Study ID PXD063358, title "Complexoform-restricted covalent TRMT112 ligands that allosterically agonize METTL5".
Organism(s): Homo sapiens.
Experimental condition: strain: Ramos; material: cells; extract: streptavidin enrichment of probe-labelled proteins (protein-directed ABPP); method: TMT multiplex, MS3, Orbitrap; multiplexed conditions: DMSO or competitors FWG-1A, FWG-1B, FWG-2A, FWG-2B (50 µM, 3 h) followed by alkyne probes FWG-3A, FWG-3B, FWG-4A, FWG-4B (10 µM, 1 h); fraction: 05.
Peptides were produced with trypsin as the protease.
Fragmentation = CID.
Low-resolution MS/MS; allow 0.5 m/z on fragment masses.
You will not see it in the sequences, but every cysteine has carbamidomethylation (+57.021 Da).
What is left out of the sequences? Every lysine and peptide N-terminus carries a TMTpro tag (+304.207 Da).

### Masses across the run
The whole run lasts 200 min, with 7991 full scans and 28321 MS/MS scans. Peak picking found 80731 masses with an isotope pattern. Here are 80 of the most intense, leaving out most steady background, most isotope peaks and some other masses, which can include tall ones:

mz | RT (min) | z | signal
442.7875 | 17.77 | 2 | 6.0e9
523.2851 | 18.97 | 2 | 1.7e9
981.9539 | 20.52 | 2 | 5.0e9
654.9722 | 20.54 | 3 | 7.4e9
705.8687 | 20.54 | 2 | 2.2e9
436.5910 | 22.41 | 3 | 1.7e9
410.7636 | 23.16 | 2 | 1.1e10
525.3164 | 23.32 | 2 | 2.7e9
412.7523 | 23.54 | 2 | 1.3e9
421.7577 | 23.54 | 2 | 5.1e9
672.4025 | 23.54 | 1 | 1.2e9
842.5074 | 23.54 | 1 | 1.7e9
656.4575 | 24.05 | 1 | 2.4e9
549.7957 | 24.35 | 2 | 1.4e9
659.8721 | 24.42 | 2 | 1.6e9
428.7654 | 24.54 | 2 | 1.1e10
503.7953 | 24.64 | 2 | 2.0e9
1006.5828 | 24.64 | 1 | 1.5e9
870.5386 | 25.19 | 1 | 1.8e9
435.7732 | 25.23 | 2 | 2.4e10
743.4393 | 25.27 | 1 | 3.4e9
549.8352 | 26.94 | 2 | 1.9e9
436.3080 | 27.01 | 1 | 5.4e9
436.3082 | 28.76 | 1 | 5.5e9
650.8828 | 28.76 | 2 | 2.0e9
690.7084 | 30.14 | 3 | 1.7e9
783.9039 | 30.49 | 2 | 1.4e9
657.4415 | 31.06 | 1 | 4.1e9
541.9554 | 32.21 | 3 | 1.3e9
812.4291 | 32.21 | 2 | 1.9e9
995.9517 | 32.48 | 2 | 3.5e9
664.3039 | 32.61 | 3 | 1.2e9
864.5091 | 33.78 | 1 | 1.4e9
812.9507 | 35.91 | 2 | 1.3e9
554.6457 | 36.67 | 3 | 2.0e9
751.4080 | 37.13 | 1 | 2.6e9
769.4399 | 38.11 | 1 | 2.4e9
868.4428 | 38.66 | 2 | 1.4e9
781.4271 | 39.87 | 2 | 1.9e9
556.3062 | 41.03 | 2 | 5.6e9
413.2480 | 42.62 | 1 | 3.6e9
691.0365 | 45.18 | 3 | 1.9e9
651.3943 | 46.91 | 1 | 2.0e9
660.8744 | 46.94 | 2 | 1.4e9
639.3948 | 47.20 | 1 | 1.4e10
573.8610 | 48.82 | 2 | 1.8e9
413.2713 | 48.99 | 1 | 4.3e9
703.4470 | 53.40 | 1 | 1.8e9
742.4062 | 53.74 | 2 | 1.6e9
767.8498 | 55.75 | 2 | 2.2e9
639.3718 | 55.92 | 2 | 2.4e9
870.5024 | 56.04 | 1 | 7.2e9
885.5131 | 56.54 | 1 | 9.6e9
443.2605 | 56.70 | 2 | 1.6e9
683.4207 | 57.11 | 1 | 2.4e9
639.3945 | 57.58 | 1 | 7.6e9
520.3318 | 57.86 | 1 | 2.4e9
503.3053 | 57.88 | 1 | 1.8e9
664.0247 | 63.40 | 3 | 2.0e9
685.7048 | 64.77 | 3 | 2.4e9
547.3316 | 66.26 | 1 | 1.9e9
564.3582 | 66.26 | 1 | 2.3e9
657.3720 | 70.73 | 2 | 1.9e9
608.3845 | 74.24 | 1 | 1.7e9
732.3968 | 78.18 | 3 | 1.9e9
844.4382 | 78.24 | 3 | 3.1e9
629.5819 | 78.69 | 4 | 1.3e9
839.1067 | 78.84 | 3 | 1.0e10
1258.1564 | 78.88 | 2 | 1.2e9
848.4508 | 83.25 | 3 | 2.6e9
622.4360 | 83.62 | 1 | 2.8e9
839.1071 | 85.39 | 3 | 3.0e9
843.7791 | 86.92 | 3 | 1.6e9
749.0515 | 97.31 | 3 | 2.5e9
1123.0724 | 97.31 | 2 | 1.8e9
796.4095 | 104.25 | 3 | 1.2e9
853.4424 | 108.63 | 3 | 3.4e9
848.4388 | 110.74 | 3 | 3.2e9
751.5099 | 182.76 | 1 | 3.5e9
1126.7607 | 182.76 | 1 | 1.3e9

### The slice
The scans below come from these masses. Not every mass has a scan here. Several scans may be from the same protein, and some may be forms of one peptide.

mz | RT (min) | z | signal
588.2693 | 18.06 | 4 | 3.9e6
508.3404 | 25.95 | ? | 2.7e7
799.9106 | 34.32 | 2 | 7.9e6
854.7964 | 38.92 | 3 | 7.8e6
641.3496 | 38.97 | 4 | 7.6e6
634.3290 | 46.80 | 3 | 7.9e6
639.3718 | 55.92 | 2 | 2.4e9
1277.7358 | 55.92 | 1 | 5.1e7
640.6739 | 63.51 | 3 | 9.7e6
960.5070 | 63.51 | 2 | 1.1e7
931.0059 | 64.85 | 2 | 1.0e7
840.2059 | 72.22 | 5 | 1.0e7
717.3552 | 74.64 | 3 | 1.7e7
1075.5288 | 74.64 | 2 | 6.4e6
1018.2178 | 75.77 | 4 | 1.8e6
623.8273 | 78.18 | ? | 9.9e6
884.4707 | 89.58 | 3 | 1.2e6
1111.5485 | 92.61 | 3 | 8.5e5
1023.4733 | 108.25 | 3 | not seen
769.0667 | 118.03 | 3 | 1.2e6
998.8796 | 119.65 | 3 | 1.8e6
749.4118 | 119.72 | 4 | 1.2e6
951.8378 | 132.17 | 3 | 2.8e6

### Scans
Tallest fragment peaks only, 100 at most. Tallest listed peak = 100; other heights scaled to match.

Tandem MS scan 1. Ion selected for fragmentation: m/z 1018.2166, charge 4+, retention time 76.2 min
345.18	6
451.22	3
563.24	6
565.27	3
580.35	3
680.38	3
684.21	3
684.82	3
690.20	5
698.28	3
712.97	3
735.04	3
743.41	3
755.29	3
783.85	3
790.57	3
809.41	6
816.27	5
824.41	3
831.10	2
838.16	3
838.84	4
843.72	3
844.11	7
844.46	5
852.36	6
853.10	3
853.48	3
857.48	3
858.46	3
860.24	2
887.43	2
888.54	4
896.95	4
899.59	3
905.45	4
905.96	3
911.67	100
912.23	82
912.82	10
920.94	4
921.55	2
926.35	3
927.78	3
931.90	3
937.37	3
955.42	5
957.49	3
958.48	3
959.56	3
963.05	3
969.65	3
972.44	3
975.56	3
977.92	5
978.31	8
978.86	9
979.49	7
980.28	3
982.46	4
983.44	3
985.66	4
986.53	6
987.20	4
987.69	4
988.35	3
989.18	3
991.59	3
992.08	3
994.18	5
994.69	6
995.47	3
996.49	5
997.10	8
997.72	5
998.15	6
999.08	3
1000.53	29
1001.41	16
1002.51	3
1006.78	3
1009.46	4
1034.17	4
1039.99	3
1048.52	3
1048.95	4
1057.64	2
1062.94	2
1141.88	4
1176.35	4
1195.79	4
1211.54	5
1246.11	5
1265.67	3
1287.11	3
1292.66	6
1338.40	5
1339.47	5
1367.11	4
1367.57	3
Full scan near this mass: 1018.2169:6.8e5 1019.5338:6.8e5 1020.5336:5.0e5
Best hit: not identified

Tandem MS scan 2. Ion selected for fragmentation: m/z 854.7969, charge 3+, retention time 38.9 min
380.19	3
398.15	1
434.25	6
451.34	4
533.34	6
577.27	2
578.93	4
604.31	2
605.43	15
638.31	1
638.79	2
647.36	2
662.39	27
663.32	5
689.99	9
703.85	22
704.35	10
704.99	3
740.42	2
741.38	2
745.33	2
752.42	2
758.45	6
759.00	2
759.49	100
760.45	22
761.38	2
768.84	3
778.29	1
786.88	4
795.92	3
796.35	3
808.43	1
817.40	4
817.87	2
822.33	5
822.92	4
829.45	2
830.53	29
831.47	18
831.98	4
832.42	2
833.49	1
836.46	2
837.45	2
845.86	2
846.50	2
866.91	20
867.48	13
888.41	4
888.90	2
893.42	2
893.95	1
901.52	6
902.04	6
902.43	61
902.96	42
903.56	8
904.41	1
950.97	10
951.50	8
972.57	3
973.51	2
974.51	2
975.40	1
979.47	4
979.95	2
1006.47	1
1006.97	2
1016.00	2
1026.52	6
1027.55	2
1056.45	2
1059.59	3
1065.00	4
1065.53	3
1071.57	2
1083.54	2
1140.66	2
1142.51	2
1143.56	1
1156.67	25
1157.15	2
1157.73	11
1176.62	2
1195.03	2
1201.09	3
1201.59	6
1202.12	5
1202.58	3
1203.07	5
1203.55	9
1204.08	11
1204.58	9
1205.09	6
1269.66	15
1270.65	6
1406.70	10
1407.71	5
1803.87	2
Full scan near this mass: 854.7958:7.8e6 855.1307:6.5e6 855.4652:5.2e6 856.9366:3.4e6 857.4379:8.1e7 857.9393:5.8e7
Best hit: EVEPAPVGGEHPSAAAPGPGK, probability 0.99
Labelled peaks:
451.34  y1
605.43  y3
830.53  y6
901.52  y7
972.57  y8
1059.59  y9
1156.67  y10
578.93  y10++
647.36  y11++
768.84  y14++
1065.00  y20++
434.25  b1
533.34  b2
1026.52  b7
1083.54  b8
1269.66  b10
1406.70  b11
703.85  b11++
795.92  b13++
979.47  b18++
786.88  b13-H2O++
662.39  y4 or b3
759.49  y5 or b4
866.91  y16++ or b15++
902.43  b16++ or y17++
950.97  b17++ or y18++
973.51  y8 isotope
1027.55  b7 isotope
1270.65  b10 isotope
1407.71  b11 isotope

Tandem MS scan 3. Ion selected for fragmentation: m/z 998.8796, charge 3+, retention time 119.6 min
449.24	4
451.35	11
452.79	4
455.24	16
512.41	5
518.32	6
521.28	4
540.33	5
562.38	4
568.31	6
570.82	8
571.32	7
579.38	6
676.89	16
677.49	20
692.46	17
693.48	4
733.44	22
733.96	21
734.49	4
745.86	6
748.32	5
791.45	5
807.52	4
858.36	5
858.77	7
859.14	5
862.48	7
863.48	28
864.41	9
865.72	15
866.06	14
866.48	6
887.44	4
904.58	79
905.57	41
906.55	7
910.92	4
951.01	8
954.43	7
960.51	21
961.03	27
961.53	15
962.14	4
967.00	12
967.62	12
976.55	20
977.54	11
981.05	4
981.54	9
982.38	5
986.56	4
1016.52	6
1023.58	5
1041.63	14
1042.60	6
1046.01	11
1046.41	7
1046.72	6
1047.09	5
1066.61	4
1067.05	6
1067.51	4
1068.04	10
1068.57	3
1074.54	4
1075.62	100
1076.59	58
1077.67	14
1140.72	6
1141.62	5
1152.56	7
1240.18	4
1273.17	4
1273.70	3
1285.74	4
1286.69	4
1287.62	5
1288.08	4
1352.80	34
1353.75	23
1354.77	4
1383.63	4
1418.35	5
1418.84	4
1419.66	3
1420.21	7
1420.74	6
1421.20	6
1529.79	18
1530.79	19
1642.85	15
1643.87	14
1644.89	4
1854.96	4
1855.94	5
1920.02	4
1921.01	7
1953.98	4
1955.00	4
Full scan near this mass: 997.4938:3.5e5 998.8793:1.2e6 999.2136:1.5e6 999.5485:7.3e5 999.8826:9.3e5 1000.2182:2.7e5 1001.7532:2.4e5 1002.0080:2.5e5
Best hit: NVTEDLVPIEDIPDVHPDLQK, probability 0.99
Labelled peaks:
451.35  y1
579.38  y2
692.46  y3
807.52  y4
904.58  y5
452.79  y5++
1041.63  y6
1140.72  y7
1352.80  y9
676.89  y9++
733.44  y10++
1920.02  y14
960.51  y14++
1066.61  y16++
518.32  b2
863.48  b5
976.55  b6
1075.62  b7
1285.74  b9
1529.79  b11
1642.85  b12
1854.96  b14
1953.98  b15
1046.01  b16++
562.38  y2-NH3
1023.58  y6-H2O
693.48  y3 isotope
864.41  b5 isotope
905.57  y5 isotope
1042.60  y6 isotope
1076.59  b7 isotope
1141.62  y7 isotope
1353.75  y9 isotope
1530.79  b11 isotope
1643.87  b12 isotope
1855.94  b14 isotope
1955.00  b15 isotope

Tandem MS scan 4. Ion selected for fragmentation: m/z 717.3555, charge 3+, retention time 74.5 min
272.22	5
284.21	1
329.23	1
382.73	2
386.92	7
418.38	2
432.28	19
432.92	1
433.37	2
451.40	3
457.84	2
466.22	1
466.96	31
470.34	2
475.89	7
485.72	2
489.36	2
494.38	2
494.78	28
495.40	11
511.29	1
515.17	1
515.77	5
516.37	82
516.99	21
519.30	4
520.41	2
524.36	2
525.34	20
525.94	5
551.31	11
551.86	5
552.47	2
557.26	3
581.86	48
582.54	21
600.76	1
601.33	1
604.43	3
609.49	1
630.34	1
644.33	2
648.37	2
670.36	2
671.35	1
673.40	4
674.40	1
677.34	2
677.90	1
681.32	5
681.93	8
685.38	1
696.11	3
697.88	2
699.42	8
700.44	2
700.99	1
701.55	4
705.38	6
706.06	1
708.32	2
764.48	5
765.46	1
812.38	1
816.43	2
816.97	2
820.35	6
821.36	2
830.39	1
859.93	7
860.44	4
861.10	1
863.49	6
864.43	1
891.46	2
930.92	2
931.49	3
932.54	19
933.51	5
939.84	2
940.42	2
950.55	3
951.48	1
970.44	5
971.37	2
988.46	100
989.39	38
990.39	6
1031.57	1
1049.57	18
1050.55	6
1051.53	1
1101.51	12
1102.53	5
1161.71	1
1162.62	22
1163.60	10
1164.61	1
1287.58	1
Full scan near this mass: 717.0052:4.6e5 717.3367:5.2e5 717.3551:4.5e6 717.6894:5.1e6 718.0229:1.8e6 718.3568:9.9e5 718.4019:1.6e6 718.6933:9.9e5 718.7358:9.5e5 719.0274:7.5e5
Best hit: LADCVSVLPADGESCPR, probability 0.99
Labelled peaks:
272.22  y2
432.28  y3
519.30  y4
705.38  y6
820.35  y7
891.46  y8
494.78  y9++
1101.51  y10
551.31  y10++
644.33  y12++
418.38  b1
604.43  b3
764.48  b4
863.49  b5
950.55  b6
1049.57  b7
525.34  b7++
1162.62  b8
581.86  b8++
859.93  b14++
970.44  y9-H2O
932.54  b6-H2O
988.46  y9 or b16++
765.46  b4 isotope
821.36  y7 isotope
864.43  b5 isotope
933.51  b6-H2O isotope
951.48  b6 isotope
971.37  y9-H2O isotope
1050.55  b7 isotope
1102.53  y10 isotope
1163.60  b8 isotope

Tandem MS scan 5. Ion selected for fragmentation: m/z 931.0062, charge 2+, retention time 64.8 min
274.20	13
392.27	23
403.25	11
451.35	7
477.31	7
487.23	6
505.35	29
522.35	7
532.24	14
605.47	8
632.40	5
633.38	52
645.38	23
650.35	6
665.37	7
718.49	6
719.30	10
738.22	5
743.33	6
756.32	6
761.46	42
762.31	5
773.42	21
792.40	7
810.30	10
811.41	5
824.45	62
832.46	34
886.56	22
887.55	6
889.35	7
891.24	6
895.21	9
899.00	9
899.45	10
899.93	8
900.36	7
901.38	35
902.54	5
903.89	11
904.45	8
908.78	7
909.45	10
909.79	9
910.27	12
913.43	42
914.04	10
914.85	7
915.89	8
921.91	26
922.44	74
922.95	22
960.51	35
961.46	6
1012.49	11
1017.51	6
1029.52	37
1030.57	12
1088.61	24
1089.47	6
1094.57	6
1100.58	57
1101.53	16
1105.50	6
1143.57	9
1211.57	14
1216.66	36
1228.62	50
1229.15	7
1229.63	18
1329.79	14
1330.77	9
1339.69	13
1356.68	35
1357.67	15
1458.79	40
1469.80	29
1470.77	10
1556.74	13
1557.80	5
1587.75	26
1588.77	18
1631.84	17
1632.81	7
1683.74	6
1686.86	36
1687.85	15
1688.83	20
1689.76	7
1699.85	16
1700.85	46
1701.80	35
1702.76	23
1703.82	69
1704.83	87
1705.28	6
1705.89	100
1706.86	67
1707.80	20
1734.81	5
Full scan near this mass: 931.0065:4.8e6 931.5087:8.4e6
Best hit: SLQQAQQQLEEVR, probability 0.99
Labelled peaks:
274.20  y2
403.25  y3
532.24  y4
645.38  y5
773.42  y6
901.38  y7
451.35  y7++
1029.52  y8
1100.58  y9
1228.62  y10
1356.68  y11
1469.80  y12
392.27  b1
505.35  b2
633.38  b3
761.46  b4
832.46  b5
960.51  b6
1088.61  b7
1216.66  b8
1329.79  b9
1458.79  b10
1587.75  b11
1686.86  b12
756.32  y6-NH3
1012.49  y8-NH3
1211.57  y10-NH3
1339.69  y11-NH3
487.23  b2-H2O
743.33  b4-H2O
477.31  a2
605.47  a3
922.44  precursor-H2O++
762.31  b4 isotope
902.54  y7 isotope
961.46  b6 isotope
1030.57  y8 isotope
1089.47  b7 isotope
1101.53  y9 isotope
1330.77  b9 isotope
1357.67  y11 isotope
1470.77  y12 isotope
1588.77  b11 isotope
1687.85  b12 isotope

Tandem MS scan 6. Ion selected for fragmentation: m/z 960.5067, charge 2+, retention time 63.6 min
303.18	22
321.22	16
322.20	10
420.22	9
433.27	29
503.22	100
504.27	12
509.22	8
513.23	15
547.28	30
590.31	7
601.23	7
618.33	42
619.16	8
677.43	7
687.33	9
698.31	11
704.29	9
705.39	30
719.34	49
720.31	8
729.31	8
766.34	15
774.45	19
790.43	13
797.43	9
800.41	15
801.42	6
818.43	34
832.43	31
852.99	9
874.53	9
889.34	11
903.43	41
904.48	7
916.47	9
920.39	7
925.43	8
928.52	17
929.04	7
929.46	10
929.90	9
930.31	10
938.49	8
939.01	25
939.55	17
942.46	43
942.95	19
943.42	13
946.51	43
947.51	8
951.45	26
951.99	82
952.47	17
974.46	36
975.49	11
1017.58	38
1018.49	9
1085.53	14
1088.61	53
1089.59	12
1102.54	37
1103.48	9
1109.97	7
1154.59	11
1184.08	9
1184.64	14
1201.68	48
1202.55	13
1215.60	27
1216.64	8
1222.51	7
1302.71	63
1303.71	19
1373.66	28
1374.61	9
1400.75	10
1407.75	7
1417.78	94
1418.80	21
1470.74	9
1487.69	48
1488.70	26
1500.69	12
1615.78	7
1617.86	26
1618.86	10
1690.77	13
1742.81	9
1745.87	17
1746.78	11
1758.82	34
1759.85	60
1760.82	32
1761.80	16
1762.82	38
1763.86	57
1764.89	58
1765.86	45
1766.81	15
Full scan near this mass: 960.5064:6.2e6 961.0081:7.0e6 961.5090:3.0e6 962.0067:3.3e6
Best hit: QNASLQAAITDAEQR, probability 0.99
Labelled peaks:
303.18  y2
503.22  y4
719.34  y6
832.43  y7
903.43  y8
974.46  y9
1102.54  y10
1215.60  y11
1373.66  y13
1487.69  y14
433.27  b1
547.28  b2
705.39  b4
818.43  b5
946.51  b6
1017.58  b7
1088.61  b8
1201.68  b9
1417.78  b11
1617.86  b13
1745.87  b14
1085.53  y10-NH3
687.33  b4-H2O
800.41  b5-H2O
928.52  b6-H2O
1184.64  b9-NH3
1400.75  b11-NH3
590.31  a3
677.43  a4
790.43  a5
618.33  b3 or y5
1302.71  y12 or b10
1470.74  b12-H2O or y14-NH3
951.45  precursor-H2O++
504.27  y4 isotope
720.31  y6 isotope
904.48  y8 isotope
947.51  b6 isotope
975.49  y9 isotope
1018.49  b7 isotope
1089.59  b8 isotope
1103.48  y10 isotope
1202.55  b9 isotope
1216.64  y11 isotope
1374.61  y13 isotope
1418.80  b11 isotope
1618.86  b13 isotope
1746.78  b14 isotope

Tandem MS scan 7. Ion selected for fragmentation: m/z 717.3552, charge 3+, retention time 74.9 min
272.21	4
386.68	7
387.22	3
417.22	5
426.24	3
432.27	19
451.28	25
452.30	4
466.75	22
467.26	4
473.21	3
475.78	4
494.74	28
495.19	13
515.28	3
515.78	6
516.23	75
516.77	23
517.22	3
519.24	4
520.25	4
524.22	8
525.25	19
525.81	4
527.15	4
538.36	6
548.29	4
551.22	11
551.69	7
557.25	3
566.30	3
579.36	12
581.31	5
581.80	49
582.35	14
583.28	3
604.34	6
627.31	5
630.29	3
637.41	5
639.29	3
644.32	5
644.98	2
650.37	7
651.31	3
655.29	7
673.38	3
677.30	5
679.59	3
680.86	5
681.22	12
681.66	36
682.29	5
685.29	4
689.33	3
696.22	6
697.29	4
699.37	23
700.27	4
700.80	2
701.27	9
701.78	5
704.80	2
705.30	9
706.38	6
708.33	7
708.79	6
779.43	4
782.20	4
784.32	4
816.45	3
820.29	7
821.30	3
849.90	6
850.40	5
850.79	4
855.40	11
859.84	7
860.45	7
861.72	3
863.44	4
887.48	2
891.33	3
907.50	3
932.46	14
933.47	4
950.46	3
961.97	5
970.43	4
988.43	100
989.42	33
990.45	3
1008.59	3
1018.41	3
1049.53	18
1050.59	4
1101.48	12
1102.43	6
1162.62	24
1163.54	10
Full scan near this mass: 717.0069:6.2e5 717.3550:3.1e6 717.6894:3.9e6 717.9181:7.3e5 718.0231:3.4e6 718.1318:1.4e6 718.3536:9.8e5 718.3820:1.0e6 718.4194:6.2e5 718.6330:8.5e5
Same precursor as scan 4 and at about the same time. The peaks in common include that scan's y4, y6, y7, y8, y9++, y10, y10++ and y12++.
Best hit: LADCVSVLPADGESCPR, probability 0.99
Labelled peaks:
272.21  y2
432.27  y3
519.24  y4
705.30  y6
820.29  y7
891.33  y8
494.74  y9++
1101.48  y10
551.22  y10++
644.32  y12++
604.34  b3
863.44  b5
950.46  b6
1049.53  b7
525.25  b7++
1162.62  b8
581.80  b8++
932.46  b6-H2O
988.43  y9 or b16++
821.30  y7 isotope
933.47  b6-H2O isotope
1050.59  b7 isotope
1102.43  y10 isotope
1163.54  b8 isotope

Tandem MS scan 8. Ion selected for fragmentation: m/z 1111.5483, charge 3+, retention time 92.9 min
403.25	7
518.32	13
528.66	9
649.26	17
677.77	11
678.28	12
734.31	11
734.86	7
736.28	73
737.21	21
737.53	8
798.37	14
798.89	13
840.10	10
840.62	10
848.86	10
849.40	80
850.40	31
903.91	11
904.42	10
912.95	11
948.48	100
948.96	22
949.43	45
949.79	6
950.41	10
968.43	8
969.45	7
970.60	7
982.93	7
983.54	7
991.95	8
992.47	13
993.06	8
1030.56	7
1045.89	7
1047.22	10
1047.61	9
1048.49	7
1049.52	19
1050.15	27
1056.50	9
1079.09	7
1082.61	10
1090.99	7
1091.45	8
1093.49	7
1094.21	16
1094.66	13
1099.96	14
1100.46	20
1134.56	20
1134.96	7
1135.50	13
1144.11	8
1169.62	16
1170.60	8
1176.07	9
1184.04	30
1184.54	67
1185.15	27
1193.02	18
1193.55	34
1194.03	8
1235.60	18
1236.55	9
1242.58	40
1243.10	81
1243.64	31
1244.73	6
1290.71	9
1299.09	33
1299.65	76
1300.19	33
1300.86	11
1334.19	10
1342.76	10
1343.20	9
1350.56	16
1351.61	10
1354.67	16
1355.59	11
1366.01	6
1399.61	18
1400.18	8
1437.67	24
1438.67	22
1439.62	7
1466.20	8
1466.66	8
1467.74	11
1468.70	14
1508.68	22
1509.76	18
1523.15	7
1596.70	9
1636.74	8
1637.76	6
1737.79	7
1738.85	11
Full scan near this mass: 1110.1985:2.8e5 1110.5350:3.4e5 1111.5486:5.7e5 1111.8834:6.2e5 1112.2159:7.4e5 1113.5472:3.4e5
Best hit: HLNEEELGQLQTQASDTSVVLSMDNNR, probability 0.99
Labelled peaks:
403.25  y3
518.32  y4
649.26  y5
736.28  y6
849.40  y7
948.48  y8
1047.61  y9
1134.56  y10
1235.60  y11
1350.56  y12
1437.67  y13
1508.68  y14
1636.74  y15
1737.79  y16
1082.61  y20++
1056.50  b6
1169.62  b7
1354.67  b9
677.77  b9++
1467.74  b10
734.31  b10++
848.86  b12++
912.95  b13++
948.96  b14++
992.47  b15++
1049.52  b16++
1099.96  b17++
1193.55  b19++
1243.10  b20++
1299.65  b21++
1342.76  b22++
1466.20  b24++
1030.56  y9-NH3
982.93  b15-H2O++
1090.99  b17-H2O++
1184.04  b19-H2O++
798.37  b4 or b11++
737.21  y6 isotope
850.40  y7 isotope
1048.49  y9 isotope
1170.60  b7 isotope
1236.55  y11 isotope
1351.61  y12 isotope
1355.59  b9 isotope
1438.67  y13 isotope
1509.76  y14 isotope
1637.76  y15 isotope

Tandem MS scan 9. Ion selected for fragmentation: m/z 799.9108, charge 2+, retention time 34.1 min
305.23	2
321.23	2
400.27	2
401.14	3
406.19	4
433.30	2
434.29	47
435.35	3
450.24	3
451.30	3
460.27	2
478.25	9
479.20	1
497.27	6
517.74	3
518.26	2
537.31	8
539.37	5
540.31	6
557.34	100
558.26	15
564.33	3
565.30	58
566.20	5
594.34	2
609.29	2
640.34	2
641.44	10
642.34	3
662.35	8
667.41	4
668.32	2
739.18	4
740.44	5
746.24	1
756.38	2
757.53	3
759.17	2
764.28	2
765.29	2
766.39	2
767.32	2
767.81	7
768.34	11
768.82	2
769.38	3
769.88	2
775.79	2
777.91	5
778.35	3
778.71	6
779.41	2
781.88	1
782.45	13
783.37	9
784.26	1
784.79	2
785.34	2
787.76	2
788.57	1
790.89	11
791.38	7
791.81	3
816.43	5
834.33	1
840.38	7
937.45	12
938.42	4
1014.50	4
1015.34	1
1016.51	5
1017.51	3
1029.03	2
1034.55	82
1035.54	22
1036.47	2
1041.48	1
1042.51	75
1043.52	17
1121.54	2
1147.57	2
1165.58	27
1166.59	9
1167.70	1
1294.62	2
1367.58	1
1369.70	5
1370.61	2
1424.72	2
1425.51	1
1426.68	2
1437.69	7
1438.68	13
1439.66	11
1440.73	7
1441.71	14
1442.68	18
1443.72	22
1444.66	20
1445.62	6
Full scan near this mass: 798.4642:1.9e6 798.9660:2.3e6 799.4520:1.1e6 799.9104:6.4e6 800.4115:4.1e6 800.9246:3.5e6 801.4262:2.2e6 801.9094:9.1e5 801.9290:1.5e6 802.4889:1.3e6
Best hit: EMPPGPEPPTSR, probability 0.99
Labelled peaks:
460.27  y4
557.34  y5
783.37  y7
840.38  y8
937.45  y9
1034.55  y10
517.74  y10++
1165.58  y11
434.29  b1
565.30  b2
662.35  b3
816.43  b5
1042.51  b7
1424.72  b11
539.37  y5-H2O
540.31  y5-NH3
1016.51  y10-H2O
1147.57  y11-H2O
406.19  a1
537.31  a2
1014.50  a7
790.89  precursor-H2O++
435.35  b1 isotope
558.26  y5 isotope
566.20  b2 isotope
784.26  y7 isotope
938.42  y9 isotope
1035.54  y10 isotope
1043.52  b7 isotope
1166.59  y11 isotope

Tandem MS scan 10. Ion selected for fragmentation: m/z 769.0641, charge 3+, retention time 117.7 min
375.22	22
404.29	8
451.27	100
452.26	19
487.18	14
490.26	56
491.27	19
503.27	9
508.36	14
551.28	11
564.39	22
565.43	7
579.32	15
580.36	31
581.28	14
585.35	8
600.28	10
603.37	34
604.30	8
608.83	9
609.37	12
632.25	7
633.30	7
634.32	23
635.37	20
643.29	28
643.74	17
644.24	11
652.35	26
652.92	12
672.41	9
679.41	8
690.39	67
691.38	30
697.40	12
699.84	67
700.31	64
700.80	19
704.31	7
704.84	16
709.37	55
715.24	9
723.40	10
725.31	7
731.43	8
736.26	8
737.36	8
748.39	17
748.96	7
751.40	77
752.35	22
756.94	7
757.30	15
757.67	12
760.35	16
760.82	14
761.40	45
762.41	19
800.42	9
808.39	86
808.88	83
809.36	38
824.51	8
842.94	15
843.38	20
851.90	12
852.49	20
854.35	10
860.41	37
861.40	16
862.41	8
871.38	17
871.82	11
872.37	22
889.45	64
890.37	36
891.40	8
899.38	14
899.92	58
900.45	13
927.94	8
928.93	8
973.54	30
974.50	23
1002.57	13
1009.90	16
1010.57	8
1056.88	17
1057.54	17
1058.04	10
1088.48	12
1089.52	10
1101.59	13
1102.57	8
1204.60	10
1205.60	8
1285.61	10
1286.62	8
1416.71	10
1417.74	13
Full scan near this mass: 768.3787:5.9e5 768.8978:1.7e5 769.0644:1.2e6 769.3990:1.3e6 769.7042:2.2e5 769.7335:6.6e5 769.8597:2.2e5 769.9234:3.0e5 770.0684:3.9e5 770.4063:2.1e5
Best hit: VDDPELQDSIQASLDSIR, probability 0.99
Labelled peaks:
375.22  y3
490.26  y4
603.37  y5
690.39  y6
761.40  y7
889.45  y8
1002.57  y9
1204.60  y11
723.40  y13++
404.29  b1
634.32  b3
731.43  b4
860.41  b5
973.54  b6
1101.59  b7
652.35  b9++
1416.71  b10
808.39  b12++
851.90  b13++
585.35  y5-H2O
672.41  y6-H2O
1285.61  b9-H2O
643.29  b9-H2O++
699.84  b10-H2O++
842.94  b13-H2O++
604.30  y5 isotope
691.38  y6 isotope
762.41  y7 isotope
861.40  b5 isotope
890.37  y8 isotope
974.50  b6 isotope
1102.57  b7 isotope
1205.60  y11 isotope

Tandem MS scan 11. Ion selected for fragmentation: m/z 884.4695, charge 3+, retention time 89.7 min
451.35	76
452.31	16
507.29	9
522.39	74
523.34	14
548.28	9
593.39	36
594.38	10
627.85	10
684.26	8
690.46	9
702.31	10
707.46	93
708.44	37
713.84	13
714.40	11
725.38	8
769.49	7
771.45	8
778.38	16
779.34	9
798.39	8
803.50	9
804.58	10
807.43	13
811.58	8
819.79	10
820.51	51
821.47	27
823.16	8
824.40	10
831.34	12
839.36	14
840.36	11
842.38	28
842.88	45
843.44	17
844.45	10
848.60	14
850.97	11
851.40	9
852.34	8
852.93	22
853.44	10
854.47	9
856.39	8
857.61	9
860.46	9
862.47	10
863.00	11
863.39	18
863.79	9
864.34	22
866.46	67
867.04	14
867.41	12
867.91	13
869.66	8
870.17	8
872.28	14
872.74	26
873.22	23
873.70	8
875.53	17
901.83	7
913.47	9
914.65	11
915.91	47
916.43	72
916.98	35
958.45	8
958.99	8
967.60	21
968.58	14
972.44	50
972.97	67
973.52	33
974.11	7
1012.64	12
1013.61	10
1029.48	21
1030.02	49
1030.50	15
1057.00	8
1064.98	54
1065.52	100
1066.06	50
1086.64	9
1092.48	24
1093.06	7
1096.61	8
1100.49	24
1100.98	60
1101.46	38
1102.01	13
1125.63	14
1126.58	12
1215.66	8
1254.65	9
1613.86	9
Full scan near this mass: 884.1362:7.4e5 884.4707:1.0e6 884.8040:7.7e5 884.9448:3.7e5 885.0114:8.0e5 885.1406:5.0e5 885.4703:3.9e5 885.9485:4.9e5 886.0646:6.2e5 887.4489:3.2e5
Best hit: no confident match

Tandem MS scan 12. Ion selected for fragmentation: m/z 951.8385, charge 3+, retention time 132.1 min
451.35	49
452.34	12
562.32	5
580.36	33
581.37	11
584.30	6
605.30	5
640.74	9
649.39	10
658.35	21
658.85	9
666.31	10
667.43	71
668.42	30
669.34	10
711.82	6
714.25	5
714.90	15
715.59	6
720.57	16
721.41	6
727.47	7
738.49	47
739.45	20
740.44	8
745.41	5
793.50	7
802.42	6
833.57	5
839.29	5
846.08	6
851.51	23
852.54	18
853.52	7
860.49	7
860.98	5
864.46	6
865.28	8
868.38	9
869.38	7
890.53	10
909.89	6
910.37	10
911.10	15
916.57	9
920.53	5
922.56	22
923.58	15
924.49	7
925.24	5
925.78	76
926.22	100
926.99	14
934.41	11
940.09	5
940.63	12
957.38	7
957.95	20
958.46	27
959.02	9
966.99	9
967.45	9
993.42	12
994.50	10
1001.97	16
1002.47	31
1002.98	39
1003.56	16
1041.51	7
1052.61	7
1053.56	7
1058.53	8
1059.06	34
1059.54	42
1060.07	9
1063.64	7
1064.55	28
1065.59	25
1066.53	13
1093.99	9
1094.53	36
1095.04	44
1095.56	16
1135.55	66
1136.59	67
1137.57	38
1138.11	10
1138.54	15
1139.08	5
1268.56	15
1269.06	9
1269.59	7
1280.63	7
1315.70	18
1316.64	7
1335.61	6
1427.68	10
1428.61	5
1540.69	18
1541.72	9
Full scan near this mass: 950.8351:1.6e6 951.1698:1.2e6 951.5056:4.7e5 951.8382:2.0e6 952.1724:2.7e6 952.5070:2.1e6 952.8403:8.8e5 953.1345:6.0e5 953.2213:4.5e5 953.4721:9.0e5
Best hit: MEEVAEAAPQELDTIALASEK, probability 0.99
Labelled peaks:
451.35  y1
580.36  y2
667.43  y3
738.49  y4
851.51  y5
922.56  y6
1136.59  y8
793.50  b4
864.46  b5
993.42  b6
1064.55  b7
1135.55  b8
745.41  b11++
909.89  b14++
1002.47  b16++
1058.53  b17++
1094.53  b18++
562.32  y2-H2O
649.39  y3-H2O
833.57  y5-H2O
666.31  a3
452.34  y1 isotope
581.37  y2 isotope
668.42  y3 isotope
739.45  y4 isotope
923.58  y6 isotope

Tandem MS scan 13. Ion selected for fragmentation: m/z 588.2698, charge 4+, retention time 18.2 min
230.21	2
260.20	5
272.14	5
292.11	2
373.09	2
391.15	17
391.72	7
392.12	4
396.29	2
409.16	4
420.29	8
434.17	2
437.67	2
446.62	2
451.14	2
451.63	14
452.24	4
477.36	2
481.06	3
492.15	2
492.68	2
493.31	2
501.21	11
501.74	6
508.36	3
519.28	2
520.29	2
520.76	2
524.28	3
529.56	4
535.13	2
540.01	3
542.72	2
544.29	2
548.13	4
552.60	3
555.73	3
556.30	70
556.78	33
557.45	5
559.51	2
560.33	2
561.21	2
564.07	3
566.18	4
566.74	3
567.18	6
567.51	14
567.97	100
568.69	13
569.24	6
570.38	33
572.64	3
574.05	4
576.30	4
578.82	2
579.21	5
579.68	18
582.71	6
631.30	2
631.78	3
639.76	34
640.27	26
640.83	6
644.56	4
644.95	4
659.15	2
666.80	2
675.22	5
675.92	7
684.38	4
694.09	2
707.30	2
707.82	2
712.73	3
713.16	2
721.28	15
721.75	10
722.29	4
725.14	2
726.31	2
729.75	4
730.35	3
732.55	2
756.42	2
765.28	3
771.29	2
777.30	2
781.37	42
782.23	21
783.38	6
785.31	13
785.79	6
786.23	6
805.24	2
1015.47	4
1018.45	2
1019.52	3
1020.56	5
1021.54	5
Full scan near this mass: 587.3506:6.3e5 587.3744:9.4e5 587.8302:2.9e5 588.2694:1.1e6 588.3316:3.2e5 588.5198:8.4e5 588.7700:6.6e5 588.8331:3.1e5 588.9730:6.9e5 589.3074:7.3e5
Best hit: DGSSNHVYNYQPCDHPR, probability 0.99
Labelled peaks:
272.14  y2
409.16  y3
524.28  y4
684.38  y5
781.37  y6
567.51  y13+++
420.29  b1
765.28  b5
451.63  b6++
501.21  b7++
639.76  b9++
721.28  b10++
785.31  b11++
391.15  y3-H2O or y6++
782.23  y6 isotope

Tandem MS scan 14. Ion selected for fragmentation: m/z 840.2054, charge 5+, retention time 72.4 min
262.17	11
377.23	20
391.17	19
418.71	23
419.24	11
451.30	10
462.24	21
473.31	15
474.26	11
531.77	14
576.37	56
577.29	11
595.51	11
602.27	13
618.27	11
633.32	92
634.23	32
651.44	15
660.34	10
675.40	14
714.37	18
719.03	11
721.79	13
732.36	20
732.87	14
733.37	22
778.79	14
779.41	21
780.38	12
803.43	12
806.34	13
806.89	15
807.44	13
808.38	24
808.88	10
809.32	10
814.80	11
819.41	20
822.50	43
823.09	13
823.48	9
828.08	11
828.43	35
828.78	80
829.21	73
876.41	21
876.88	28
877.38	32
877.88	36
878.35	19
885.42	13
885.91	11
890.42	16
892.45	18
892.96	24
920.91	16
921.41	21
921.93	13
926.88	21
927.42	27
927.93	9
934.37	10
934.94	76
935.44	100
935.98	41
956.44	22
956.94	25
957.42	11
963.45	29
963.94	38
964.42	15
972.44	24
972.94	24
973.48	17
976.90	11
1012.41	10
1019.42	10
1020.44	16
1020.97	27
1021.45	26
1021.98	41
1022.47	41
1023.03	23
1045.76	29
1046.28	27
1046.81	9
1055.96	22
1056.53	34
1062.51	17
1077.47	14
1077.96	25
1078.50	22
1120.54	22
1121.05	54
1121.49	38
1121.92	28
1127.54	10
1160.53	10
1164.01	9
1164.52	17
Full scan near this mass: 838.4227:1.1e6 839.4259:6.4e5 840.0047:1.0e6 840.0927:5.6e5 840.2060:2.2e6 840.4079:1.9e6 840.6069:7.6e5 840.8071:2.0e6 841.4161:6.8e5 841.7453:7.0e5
Best hit: ASGPPGNEHLYENLCVLEASPTLHGGEPEPHEGPGSR as its M+1 isotope, probability 0.95
Labelled peaks:
262.17  y2
473.31  y5
602.27  y6
1062.51  y10
829.21  y16++
877.38  y17++
920.91  y18++
956.44  y19++
1020.97  y20++
1077.47  y21++
885.42  b7
576.37  b9++
633.32  b10++
1021.98  b16++
1121.05  b29+++
714.37  b5 or b11++

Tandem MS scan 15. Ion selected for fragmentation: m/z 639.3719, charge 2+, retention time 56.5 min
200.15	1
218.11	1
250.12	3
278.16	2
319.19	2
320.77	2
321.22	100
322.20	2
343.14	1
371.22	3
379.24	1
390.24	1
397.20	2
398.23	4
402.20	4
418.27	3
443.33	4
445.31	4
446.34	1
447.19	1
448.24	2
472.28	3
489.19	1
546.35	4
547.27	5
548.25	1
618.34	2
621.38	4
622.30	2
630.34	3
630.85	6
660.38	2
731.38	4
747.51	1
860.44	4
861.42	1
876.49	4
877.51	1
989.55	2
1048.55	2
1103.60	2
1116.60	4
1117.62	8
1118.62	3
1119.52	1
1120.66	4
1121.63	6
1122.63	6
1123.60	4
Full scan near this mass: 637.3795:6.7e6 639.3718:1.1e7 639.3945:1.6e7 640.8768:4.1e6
Best hit: IEISELNR, probability 0.90
Labelled peaks:
402.20  y3
618.34  y5
731.38  y6
860.44  y7
418.27  b1
547.27  b2
876.49  b5
989.55  b6
1103.60  b7
630.34  precursor-H2O++
548.25  b2 isotope
861.42  y7 isotope
877.51  b5 isotope

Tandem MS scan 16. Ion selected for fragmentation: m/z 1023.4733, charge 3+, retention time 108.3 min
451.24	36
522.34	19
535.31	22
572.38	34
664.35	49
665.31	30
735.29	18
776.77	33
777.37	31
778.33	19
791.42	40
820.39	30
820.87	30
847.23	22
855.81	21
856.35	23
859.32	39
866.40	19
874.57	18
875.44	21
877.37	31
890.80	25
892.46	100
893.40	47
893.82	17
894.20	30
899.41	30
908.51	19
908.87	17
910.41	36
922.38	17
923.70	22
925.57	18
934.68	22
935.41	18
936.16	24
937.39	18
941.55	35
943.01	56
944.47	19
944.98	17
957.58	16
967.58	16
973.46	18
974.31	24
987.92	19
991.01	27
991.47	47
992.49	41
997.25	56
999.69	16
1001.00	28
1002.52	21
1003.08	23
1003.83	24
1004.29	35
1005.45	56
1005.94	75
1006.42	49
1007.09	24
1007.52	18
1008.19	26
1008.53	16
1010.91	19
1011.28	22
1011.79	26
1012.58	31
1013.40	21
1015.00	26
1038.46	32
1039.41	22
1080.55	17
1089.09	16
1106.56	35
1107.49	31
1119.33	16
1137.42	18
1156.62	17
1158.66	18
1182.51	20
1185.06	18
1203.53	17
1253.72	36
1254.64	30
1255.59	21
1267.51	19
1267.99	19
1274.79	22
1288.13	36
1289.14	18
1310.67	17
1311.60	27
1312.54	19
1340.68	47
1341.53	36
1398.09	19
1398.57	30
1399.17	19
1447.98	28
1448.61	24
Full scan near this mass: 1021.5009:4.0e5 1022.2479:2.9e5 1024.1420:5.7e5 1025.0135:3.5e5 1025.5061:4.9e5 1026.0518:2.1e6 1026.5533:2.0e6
Best hit: CEQSTQGSEGTTSASFDVDIENFVR, probability 0.99
Labelled peaks:
535.31  y4
664.35  y5
777.37  y6
892.46  y7
991.47  y8
1106.56  y9
1253.72  y10
1340.68  y11
987.92  y18++
910.41  b5
1038.46  b6
1182.51  b8
1311.60  b9
908.51  b15++
1089.09  b18++
1203.53  b20++
1267.51  b21++
1398.57  b23++
875.44  y7-NH3
899.41  b15-H2O++
791.42  b4-H2O or y14-H2O++
778.33  y6 isotope
893.40  y7 isotope
1107.49  y9 isotope
1254.64  y10 isotope
1312.54  b9 isotope
1341.53  y11 isotope

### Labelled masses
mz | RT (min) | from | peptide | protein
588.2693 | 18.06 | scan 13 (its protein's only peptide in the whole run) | DGSSNHVYNYQPCDHPR | EZH2 (rests on one peptide)
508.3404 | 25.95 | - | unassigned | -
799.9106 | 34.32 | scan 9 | EMPPGPEPPTSR | DOK3
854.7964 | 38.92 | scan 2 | EVEPAPVGGEHPSAAAPGPGK | RPUSD2
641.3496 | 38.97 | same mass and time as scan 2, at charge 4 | EVEPAPVGGEHPSAAAPGPGK | RPUSD2
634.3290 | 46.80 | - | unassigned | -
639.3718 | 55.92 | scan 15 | IEISELNR | KRT1 (or a close relative), a contaminant
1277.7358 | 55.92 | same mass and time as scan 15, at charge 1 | IEISELNR | KRT1 (or a close relative), a contaminant
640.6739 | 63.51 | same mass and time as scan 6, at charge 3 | QNASLQAAITDAEQR | KRT78 (or a close relative), a contaminant
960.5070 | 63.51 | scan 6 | QNASLQAAITDAEQR | KRT78 (or a close relative), a contaminant
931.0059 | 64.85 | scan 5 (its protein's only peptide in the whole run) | SLQQAQQQLEEVR | DEF6 (rests on one peptide)
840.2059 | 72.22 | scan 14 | ASGPPGNEHLYENLCVLEASPTLHGGEPEPHEGPGSR as its M+1 isotope | DOK3
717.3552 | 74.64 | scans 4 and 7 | LADCVSVLPADGESCPR | DOK3
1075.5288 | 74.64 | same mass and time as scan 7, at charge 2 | LADCVSVLPADGESCPR | DOK3
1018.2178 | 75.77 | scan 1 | unassigned | -
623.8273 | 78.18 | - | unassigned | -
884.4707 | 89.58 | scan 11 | unassigned | -
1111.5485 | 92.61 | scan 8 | HLNEEELGQLQTQASDTSVVLSMDNNR | KRT78 (or a close relative), a contaminant
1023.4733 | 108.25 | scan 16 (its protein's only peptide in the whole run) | CEQSTQGSEGTTSASFDVDIENFVR | PKNOX1 (rests on one peptide)
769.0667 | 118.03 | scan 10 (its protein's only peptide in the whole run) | VDDPELQDSIQASLDSIR | AGAP2 (rests on one peptide)
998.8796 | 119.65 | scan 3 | NVTEDLVPIEDIPDVHPDLQK | DDX51
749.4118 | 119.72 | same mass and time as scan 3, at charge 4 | NVTEDLVPIEDIPDVHPDLQK | DDX51
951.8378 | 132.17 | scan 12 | MEEVAEAAPQELDTIALASEK | RPUSD2

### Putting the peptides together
- Scans 2 and 12: 2 peptides of Pseudouridylate synthase RPUSD2 (RPUSD2, Q8IZ73). These scans cover residues 78-98 and 464-484 of its 545 residues.
- Scans 4, 7, 9 and 14: 3 peptides of Docking protein 3 (DOK3, Q7L591). These scans cover residues 130-146, 342-353 and 388-424 of its 496 residues.
- Scans 6 and 8: 2 peptides of Keratin, type II cytoskeletal 78 (KRT78, Q8N1N4), a common contaminant. These scans cover residues 248-274 and 349-363 of its 520 residues.